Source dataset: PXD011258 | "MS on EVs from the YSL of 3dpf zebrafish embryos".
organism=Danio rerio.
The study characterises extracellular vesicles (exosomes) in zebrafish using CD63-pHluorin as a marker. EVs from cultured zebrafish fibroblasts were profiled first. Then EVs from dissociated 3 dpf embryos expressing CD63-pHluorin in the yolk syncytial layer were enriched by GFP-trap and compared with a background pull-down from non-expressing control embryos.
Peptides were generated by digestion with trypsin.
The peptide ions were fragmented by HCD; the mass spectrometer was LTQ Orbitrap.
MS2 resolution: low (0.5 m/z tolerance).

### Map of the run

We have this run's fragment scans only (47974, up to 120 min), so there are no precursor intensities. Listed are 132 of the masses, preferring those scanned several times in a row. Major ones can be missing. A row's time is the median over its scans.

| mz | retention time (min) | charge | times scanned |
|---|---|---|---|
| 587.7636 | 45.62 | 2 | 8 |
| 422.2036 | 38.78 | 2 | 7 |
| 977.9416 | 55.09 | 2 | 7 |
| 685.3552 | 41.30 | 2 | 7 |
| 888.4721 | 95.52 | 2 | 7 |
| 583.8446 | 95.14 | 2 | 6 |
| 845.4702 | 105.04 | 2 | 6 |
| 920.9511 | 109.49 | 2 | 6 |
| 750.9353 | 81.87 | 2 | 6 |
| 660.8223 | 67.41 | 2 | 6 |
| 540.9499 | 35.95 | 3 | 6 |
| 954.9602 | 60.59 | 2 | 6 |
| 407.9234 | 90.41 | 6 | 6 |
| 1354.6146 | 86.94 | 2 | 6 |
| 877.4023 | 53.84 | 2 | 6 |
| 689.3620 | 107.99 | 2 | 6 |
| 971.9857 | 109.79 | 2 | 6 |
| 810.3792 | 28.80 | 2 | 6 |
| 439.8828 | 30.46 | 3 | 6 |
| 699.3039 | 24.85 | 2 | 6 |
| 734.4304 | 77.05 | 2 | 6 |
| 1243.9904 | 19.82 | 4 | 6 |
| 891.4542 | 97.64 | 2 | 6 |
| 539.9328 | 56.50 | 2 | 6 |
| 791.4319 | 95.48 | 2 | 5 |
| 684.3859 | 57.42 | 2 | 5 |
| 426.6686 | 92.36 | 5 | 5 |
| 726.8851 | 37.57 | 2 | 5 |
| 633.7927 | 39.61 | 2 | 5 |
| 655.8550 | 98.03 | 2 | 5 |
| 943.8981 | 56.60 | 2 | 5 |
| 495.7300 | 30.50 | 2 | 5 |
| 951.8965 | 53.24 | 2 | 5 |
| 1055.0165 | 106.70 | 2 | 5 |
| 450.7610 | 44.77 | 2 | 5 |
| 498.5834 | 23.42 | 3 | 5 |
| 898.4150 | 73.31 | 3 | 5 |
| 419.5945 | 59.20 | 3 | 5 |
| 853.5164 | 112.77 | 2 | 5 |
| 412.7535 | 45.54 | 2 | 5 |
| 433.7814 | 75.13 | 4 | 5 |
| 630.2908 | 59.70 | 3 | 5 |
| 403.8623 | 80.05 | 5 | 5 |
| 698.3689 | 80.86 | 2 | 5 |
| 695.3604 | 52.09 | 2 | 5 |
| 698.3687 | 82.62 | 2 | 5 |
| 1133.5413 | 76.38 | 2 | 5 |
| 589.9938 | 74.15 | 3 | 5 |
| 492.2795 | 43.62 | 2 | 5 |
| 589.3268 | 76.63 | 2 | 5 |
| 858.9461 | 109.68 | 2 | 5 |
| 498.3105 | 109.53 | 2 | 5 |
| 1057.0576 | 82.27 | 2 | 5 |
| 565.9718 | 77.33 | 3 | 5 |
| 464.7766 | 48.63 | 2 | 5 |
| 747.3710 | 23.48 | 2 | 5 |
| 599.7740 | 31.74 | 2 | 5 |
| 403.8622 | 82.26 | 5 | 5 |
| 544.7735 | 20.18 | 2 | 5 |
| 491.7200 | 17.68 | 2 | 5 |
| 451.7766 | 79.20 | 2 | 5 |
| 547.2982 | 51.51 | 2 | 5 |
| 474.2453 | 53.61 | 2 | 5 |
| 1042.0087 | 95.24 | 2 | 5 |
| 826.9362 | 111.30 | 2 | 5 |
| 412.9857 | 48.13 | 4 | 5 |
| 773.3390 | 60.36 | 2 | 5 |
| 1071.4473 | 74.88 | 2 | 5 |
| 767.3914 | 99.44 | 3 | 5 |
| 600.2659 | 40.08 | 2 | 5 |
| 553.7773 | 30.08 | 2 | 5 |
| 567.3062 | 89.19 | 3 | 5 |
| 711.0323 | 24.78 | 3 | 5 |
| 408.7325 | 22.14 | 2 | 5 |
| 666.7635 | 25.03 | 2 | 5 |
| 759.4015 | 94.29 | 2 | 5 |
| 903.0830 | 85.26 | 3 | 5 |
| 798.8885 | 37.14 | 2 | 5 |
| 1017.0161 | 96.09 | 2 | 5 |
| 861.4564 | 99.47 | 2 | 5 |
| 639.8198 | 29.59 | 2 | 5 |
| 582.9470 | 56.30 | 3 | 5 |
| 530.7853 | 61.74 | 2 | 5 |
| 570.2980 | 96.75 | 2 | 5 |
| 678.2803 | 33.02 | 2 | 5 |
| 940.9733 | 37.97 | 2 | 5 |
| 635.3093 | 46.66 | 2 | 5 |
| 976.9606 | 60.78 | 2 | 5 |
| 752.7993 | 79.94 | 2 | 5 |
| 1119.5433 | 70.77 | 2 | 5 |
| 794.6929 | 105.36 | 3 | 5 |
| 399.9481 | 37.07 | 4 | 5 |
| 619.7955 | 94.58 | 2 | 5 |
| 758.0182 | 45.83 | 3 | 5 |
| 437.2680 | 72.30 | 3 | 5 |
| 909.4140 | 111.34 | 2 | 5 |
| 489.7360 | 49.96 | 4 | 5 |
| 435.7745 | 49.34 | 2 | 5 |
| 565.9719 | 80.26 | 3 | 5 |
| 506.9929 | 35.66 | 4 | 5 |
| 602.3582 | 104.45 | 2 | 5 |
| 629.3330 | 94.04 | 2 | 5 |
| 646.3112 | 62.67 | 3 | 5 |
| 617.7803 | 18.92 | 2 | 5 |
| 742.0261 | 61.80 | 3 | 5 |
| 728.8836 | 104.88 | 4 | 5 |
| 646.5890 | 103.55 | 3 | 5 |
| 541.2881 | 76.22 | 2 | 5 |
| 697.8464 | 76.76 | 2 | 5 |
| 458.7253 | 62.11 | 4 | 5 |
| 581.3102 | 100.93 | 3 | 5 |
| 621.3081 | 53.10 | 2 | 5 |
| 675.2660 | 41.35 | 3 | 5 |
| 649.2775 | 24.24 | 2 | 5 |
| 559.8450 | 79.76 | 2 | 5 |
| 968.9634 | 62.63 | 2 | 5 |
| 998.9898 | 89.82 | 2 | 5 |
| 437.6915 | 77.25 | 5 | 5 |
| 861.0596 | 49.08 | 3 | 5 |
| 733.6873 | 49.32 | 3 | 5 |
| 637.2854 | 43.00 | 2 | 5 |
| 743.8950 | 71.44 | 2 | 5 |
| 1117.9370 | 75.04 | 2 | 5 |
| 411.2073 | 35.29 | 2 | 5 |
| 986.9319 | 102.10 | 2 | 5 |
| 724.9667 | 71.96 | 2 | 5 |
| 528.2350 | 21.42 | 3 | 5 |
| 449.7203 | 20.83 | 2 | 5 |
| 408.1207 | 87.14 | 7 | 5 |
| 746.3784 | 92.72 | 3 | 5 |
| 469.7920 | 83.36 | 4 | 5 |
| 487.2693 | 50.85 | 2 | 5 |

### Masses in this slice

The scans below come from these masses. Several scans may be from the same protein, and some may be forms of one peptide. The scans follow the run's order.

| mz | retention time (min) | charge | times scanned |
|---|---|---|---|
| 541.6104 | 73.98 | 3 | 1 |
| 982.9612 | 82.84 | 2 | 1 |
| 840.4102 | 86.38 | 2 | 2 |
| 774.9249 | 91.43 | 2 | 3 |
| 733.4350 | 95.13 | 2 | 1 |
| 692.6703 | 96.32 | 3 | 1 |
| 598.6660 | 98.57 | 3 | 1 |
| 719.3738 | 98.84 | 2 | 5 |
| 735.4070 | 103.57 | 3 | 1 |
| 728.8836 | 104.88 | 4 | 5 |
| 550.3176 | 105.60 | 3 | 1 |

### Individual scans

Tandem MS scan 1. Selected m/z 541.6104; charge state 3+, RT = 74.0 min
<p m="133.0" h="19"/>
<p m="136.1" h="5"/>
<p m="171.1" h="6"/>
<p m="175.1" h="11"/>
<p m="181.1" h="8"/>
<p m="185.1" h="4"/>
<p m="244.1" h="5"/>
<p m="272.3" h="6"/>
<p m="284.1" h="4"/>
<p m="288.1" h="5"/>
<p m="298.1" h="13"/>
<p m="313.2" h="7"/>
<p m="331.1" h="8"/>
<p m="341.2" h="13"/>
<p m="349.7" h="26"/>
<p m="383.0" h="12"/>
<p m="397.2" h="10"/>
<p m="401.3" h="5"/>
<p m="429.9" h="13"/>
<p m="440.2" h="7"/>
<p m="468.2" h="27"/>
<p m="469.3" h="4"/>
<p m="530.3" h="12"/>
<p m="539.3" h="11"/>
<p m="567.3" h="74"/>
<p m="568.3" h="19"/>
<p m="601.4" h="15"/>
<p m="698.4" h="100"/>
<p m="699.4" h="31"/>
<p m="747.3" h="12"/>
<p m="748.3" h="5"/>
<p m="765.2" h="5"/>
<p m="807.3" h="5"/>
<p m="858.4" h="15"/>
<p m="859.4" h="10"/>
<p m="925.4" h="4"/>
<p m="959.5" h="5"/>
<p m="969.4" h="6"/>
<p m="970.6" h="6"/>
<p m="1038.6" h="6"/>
Peak labels:
- y1+ +R, 175.1
- y2+ +L, 288.1
- y3+ +L, 401.3
- y4+ +E, 530.3
- y5+ +A, 601.4
- y6+ +P, 698.4
- y6++, 349.7
- y7+ +C[Carbamidomethyl], 858.4
- y7++, 429.9
- y8+ +T, 959.5
- b2+ +HC[Carbamidomethyl], 298.1
- b3+ +V, 397.2
- b4+ +A, 468.2
- b5+ +V, 567.3
- b5++, 284.1
- b7+ +PT, 765.2
- b7++, 383.0
- b8+ +C[Carbamidomethyl], 925.4
- b7-H2O+, 747.3
- a4+, 440.2
- a5+, 539.3
- b4+ isotope, 469.3
- b5+ isotope, 568.3
- y6+ isotope, 699.4
- b7-H2O+ isotope, 748.3
- y7+ isotope, 859.4
Likeliest peptide: HC[Carbamidomethyl]VAVPTC[Carbamidomethyl]PAELLR - high, 99%
Source protein: a variant or close relative of Vitellogenin 1 (vtg1, Q1LWN2)

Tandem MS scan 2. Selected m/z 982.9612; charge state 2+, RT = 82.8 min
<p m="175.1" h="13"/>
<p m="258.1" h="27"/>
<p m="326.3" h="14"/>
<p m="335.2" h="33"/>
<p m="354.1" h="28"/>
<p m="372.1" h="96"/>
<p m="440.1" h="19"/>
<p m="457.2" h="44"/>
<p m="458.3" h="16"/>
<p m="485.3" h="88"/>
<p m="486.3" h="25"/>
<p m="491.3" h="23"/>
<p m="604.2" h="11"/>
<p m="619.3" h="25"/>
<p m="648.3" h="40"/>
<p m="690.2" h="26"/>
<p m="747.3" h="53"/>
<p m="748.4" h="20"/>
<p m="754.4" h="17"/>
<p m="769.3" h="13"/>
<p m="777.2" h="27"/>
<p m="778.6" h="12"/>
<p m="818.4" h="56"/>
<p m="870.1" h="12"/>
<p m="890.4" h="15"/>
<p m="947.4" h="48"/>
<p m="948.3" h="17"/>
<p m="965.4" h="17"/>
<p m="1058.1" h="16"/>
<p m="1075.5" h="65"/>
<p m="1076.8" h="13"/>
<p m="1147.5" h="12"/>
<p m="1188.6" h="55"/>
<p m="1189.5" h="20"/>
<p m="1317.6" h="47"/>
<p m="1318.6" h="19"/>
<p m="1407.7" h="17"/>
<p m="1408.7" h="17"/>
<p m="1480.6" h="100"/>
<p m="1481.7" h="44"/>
Peak labels:
- y1+ +R, 175.1
- y2+ +C[Carbamidomethyl], 335.2
- y4+ +GV, 491.3
- y5+ +Q, 619.3
- y6+ +A, 690.2
- y7+ +G, 747.3
- y8+ +A, 818.4
- y9+ +E, 947.4
- y10+ +Q, 1075.5
- y11+ +L, 1188.6
- y12+ +E, 1317.6
- y13+ +Y, 1480.6
- b2+ +[Formyl]-TQ, 258.1
- b3+ +N, 372.1
- b4+ +I, 485.3
- b5+ +Y, 648.3
- b6+ +E, 777.2
- b7+ +L, 890.4
- b9+ +QE, 1147.5
- b3-H2O+, 354.1
- a4+, 457.2
- b4+ isotope, 486.3
- y7+ isotope, 748.4
- y9+ isotope, 948.3
- y11+ isotope, 1189.5
- y12+ isotope, 1318.6
- y13+ isotope, 1481.7
Likeliest peptide: [Formyl]-TQNIYELQEAGAQGVC[Carbamidomethyl]R - low, 55%; else T[Formyl]QNIYELQEAGAQGVC[Carbamidomethyl]R - very low, 35%
Localization is not certain.
Source protein: a variant or close relative of Vitellogenin 1 (vtg1, Q1LWN2)

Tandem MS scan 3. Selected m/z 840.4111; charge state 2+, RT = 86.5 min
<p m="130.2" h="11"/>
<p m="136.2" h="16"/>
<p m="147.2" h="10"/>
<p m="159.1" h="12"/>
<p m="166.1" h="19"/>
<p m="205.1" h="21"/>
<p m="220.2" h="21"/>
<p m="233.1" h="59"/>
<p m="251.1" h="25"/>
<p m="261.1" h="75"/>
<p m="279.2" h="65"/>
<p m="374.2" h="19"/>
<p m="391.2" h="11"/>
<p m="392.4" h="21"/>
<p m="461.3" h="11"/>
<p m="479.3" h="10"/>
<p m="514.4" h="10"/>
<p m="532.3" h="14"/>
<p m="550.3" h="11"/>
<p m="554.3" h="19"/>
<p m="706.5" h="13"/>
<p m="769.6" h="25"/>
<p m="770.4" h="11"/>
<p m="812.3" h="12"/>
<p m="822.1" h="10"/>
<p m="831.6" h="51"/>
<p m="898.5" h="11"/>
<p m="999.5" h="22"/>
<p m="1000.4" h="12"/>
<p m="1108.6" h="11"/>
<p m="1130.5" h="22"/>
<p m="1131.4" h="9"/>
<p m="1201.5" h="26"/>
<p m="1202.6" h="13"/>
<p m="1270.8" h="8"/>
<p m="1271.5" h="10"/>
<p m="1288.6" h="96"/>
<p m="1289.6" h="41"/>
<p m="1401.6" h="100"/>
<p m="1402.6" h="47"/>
Peak labels:
- y1+ +K, 147.2
- y3+ +LM, 391.2
- y4+ +Y, 554.3
- y6+ +NT, 769.6
- y7+ +E, 898.5
- y8+ +T, 999.5
- y9+ +M, 1130.5
- y10+ +A, 1201.5
- y11+ +S, 1288.6
- y12+ +L, 1401.6
- b2+ +[Acetyl]-VH, 279.2
- b3+ +L, 392.4
- b4+ +S, 479.3
- b5+ +A, 550.3
- y1-NH3+, 130.2
- b2-H2O+, 261.1
- b4-H2O+, 461.3
- b5-H2O+, 532.3
- b10-H2O+, 1108.6
- a2+, 251.1
- b3-H2O+ or y3-NH3+, 374.2
- b11-H2O+ or y11-NH3+, 1271.5
- parent-H2O++, 831.6
- Y immonium, 136.2
- y6+ isotope, 770.4
- y8+ isotope, 1000.4
- y9+ isotope, 1131.4
- y10+ isotope, 1202.6
Likeliest peptide: [Acetyl]-VHLSAMTENTYLMK - medium, 80%
Source protein: a variant or close relative of Vitellogenin 1 (vtg1, Q1LWN2), if the peptide is right

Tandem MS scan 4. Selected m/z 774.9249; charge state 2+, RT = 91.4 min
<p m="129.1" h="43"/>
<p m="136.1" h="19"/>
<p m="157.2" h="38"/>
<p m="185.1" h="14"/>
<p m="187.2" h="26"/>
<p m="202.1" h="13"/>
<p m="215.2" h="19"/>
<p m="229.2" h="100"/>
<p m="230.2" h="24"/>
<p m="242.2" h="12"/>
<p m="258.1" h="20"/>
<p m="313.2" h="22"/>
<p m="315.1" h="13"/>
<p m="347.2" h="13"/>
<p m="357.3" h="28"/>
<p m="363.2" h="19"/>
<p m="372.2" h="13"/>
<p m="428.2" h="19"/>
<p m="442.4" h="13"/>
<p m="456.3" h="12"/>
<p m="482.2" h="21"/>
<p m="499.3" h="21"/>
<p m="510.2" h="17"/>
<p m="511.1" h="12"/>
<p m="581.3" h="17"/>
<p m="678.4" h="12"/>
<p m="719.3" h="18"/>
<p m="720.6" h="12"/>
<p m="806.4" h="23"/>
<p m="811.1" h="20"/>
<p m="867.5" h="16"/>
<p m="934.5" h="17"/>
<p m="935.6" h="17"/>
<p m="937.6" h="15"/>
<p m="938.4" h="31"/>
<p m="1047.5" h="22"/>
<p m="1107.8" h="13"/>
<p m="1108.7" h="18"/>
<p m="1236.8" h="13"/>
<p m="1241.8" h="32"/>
Peak labels:
- y2+ +PL, 229.2
- y3+ +K, 357.3
- y4+ +A, 428.2
- y6+ +QY, 719.3
- y8+ +AF, 937.6
- y11+ +EGI, 1236.8
- b2+ +AL, 185.1
- b3+ +Q, 313.2
- b4+ +E, 442.4
- b5+ +G, 499.3
- b5-NH3+, 482.2
- a2+, 157.2
- Y immonium, 136.1
Likeliest peptide: ALQEGIAFQYAKPL - high, 99%
Source protein: a variant or close relative of Vitellogenin 1 (vtg1, Q1LWN2)

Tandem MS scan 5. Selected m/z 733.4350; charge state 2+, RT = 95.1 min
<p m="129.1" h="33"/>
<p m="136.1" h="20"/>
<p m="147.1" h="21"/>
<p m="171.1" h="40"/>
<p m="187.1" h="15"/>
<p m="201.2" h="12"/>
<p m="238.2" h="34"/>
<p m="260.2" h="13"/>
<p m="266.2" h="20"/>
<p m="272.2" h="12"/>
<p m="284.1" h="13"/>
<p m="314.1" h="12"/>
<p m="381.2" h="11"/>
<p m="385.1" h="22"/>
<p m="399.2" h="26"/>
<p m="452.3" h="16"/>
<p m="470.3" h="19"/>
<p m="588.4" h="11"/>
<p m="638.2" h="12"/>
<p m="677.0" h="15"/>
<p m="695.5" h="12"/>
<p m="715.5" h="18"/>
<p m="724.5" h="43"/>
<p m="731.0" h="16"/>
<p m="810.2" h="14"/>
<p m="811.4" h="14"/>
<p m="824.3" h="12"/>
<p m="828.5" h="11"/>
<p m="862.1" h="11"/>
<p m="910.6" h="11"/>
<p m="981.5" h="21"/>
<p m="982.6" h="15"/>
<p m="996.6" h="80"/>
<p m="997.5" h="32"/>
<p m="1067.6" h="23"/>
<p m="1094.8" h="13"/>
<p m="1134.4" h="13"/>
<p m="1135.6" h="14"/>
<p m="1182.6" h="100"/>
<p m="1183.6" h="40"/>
Peak labels:
- y1+ +K, 147.1
- y2+ +L, 260.2
- y7+, 828.5
- y9+ +PA, 996.6
- y10+ +A, 1067.6
- y11+ +D, 1182.6
- b2+ +[Acetyl]-IK, 284.1
- b3+ +D, 399.2
- b4+ +A, 470.3
- b6+ +PA, 638.2
- y1-H2O+, 129.1
- b2-H2O+, 266.2
- b3-H2O+, 381.2
- b4-H2O+, 452.3
- parent-H2O++, 724.5
- y9+ isotope, 997.5
- y11+ isotope, 1183.6
Likeliest peptide: [Acetyl]-IKDAPAQIVEVLK - medium, 80%; else IK[Acetyl]DAPAQIVEVLK - very low, 5%
Localization is not certain.
Source protein: a variant or close relative of Vitellogenin 1 (vtg1, Q1LWN2)

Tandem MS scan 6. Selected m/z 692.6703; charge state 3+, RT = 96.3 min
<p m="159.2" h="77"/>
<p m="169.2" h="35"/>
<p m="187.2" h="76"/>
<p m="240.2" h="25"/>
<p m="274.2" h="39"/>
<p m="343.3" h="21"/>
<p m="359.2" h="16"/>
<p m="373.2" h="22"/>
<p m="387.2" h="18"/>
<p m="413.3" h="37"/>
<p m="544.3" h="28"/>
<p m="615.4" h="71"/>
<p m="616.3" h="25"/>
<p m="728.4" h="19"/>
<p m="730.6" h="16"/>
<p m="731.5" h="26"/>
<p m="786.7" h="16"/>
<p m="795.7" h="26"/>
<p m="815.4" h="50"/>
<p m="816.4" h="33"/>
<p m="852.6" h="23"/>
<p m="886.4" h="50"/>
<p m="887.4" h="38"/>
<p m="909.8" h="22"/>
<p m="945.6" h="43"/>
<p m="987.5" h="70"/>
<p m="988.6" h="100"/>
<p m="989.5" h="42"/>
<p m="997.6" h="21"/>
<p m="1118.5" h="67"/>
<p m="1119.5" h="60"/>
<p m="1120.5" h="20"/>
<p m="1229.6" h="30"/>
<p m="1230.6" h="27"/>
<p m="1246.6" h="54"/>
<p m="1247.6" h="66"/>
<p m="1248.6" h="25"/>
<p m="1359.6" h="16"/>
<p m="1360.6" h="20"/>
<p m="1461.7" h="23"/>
Peak labels:
- y3+ +HEK, 413.3
- y4+ +M, 544.3
- y6+ +LA, 728.4
- y7+ +S, 815.4
- y8+ +A, 886.4
- y9+ +T, 987.5
- y10+ +M, 1118.5
- y11+ +Q[Deamidated], 1247.6
- y12+ +I, 1360.6
- y14++ +ET, 795.7
- y15++ +L, 852.6
- y16++ +D, 909.8
- y17++ +A, 945.6
- b2+ +VS, 187.2
- b4+ +AD, 373.2
- b2-H2O+, 169.2
- b3-H2O+, 240.2
- a2+, 159.2
- y5+ or b6+, 615.4
- y13++ or b14++, 731.5
- y13+ or b14+, 1461.7
- y7+ isotope, 816.4
- y10+ isotope, 1119.5
- y11+ isotope, 1248.6
Likeliest peptide: VSADLETIQ[Deamidated]MTASLAMHEK - fairly high, 85%
Source protein: a variant or close relative of Vitellogenin 1 (vtg1, Q1LWN2)

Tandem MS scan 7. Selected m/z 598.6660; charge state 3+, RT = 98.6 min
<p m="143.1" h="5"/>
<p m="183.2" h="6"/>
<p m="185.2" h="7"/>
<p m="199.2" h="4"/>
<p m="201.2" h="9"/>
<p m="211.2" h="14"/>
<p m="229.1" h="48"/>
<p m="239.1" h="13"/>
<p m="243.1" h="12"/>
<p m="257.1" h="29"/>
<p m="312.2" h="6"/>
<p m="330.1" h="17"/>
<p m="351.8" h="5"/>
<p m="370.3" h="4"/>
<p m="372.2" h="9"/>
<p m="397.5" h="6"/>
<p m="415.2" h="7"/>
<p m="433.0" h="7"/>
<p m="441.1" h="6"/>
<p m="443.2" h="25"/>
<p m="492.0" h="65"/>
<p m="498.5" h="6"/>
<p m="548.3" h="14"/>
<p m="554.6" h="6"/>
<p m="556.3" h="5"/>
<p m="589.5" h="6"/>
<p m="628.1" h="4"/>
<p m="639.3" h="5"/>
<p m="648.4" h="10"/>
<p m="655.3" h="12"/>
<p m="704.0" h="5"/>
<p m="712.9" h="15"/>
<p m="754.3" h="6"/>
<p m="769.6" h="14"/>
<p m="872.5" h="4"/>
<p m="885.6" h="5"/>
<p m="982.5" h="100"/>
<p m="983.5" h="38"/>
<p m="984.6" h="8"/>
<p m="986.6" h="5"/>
Peak labels:
- y6+, 655.3
- y7+ +V, 754.3
- y8+ +M, 885.6
- y8++, 443.2
- y9+ +P, 982.5
- y9++, 492.0
- y10++ +I, 548.3
- y12++ +EA, 648.4
- y13++ +E, 712.9
- y14++ +I, 769.6
- b2+ +[Acetyl]-TI, 257.1
- b3+ +I, 370.3
- b5+ +EE, 628.1
- y12-H2O++, 639.3
- b2-H2O+, 239.1
- a2+, 229.1
- y9+ isotope, 983.5
Likeliest peptide: [Acetyl]-TIIEEAIPMVTGPKPR - fairly high, 85%
Source protein: a variant or close relative of Vitellogenin 1 (vtg1, Q1LWN2)

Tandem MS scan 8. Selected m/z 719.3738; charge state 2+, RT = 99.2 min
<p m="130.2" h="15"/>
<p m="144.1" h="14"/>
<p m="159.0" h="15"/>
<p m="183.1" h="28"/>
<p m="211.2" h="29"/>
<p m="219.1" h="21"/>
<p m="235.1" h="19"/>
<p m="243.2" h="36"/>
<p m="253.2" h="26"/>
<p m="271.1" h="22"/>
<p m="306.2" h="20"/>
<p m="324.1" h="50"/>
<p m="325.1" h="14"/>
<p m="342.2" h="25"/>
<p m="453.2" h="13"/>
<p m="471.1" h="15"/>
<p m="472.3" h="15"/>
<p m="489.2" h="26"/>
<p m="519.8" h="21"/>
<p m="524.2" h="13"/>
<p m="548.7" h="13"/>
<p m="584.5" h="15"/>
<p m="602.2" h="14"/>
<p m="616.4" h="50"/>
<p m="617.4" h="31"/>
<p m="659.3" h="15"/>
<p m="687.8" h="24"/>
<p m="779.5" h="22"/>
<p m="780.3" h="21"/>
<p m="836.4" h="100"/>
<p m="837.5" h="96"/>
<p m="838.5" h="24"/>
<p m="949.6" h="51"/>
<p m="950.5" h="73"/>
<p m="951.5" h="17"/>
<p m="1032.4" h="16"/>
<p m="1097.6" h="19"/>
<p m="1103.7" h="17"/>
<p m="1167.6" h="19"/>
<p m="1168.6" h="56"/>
Peak labels: none made
Likeliest peptide: unassigned

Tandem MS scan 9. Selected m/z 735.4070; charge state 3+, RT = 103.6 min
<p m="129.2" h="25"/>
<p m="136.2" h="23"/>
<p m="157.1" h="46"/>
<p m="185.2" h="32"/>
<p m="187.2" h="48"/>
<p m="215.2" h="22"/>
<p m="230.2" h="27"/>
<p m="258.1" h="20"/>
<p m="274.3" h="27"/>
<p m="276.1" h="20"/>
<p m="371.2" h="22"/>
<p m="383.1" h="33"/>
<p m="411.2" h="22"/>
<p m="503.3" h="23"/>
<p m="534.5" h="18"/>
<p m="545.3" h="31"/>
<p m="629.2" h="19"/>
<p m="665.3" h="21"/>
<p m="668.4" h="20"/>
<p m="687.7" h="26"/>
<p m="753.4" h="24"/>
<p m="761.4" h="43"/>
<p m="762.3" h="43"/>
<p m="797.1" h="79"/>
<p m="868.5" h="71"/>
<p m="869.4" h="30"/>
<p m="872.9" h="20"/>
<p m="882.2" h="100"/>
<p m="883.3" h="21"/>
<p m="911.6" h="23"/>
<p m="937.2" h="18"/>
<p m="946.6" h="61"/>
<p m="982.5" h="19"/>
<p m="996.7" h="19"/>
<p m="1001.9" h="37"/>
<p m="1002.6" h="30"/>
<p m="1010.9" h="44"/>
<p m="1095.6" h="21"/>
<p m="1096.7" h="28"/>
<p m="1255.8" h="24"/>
Peak labels: none made
Likeliest peptide: no confident match

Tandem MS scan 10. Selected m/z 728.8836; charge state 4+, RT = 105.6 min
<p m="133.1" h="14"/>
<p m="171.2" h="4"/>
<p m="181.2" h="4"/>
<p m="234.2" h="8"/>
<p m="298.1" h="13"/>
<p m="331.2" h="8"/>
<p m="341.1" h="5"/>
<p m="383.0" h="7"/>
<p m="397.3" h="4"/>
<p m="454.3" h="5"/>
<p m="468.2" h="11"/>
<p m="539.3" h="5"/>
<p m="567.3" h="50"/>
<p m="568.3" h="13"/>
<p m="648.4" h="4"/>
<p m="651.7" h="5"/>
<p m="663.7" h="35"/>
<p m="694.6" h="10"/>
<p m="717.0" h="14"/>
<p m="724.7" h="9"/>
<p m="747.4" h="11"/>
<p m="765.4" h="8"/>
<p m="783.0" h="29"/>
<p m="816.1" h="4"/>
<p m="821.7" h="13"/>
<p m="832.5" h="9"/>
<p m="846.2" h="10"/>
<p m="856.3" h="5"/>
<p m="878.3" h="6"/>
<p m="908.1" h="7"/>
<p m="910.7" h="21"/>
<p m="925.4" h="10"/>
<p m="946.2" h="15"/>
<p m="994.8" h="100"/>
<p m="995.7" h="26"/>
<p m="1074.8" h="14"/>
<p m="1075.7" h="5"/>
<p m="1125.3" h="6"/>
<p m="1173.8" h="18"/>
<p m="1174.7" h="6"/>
Peak labels:
- y2+ +SK, 234.2
- y8+, 832.5
- y20++, 1125.3
- y21++ +P, 1173.8
- y21+++, 783.0
- y22+++ +V, 816.1
- b2+ +HC[Carbamidomethyl], 298.1
- b3+ +V, 397.3
- b4+ +A, 468.2
- b5+ +V, 567.3
- b16++, 908.1
- b17+++ +H, 651.7
- b18+++ +E, 694.6
- b23+++, 856.3
- a5+, 539.3
- parent-H2O++++, 724.7
- b5+ isotope, 568.3
Likeliest peptide: HC[Carbamidomethyl]VAVPSC[Carbamidomethyl]PAELLK[Acetyl]PIHEITAEAISK - very low, 35%; else HC[Carbamidomethyl]VAVPSC[Carbamidomethyl]PAELLKPIHEITAEAISK[Acetyl] - very low, 35%
Localization is not certain.
Source protein: a variant or close relative of Vitellogenin 1 (vtg1, Q1LWN2), if the peptide is right

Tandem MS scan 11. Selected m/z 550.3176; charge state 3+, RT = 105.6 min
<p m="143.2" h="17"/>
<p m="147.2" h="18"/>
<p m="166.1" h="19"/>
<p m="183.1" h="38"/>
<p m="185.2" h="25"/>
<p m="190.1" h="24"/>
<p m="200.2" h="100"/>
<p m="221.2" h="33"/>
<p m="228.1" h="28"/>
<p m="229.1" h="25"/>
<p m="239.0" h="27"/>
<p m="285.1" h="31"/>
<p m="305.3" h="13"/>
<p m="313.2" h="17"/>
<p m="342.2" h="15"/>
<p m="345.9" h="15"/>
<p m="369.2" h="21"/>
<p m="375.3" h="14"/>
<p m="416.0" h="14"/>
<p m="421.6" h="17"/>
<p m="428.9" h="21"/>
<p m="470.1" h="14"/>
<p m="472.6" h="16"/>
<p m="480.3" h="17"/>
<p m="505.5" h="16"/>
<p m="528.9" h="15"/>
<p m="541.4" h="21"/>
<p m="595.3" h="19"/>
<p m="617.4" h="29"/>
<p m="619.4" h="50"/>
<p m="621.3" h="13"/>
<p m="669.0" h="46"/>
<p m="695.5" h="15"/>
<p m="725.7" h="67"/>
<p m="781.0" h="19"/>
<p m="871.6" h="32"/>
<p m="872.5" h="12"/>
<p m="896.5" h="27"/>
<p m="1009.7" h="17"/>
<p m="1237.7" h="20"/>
Peak labels:
- y1+ +K, 147.2
- y3+ +NN, 375.3
- y8+, 896.5
- y9+ +L, 1009.7
- y9++, 505.5
- y11+ +EV, 1237.7
- y11++, 619.4
- y12++ +V, 669.0
- y13++ +I, 725.7
- b2+ +AQ, 200.2
- b3+ +I, 313.2
- b5+ +VE, 541.4
- b2-NH3+, 183.1
- a3+, 285.1
Likeliest peptide: AQIVEVLTHLVANNK - high, 99%
Source protein: a variant or close relative of Vitellogenin 1 (vtg1, Q1LWN2)

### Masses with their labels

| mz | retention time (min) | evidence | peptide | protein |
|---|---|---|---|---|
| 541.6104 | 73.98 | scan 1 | HC[Carbamidomethyl]VAVPTC[Carbamidomethyl]PAELLR | a variant or close relative of vtg1 |
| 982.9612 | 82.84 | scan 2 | [Formyl]-TQNIYELQEAGAQGVC[Carbamidomethyl]R (site uncertain) | a variant or close relative of vtg1 |
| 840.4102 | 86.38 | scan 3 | [Acetyl]-VHLSAMTENTYLMK (uncertain) | a variant or close relative of vtg1, if the peptide is right |
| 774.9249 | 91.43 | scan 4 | ALQEGIAFQYAKPL | a variant or close relative of vtg1 |
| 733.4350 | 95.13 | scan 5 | [Acetyl]-IKDAPAQIVEVLK (site uncertain) | a variant or close relative of vtg1 |
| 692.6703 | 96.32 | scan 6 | VSADLETIQ[Deamidated]MTASLAMHEK | a variant or close relative of vtg1 |
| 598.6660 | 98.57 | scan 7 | [Acetyl]-TIIEEAIPMVTGPKPR | a variant or close relative of vtg1 |
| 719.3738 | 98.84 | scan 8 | not assigned | - |
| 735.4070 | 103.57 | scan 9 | not assigned | - |
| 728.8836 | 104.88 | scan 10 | HC[Carbamidomethyl]VAVPSC[Carbamidomethyl]PAELLK[Acetyl]PIHEITAEAISK (only a guess) | a variant or close relative of vtg1, if the peptide is right |
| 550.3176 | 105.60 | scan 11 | AQIVEVLTHLVANNK | a variant or close relative of vtg1 |

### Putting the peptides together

- Scans 1, 2, 4, 5, 6, 7 and 11: 7 peptides of Vitellogenin 1 (vtg1, Q1LWN2) or of its close relatives. Scans 3 and 10 may belong here too.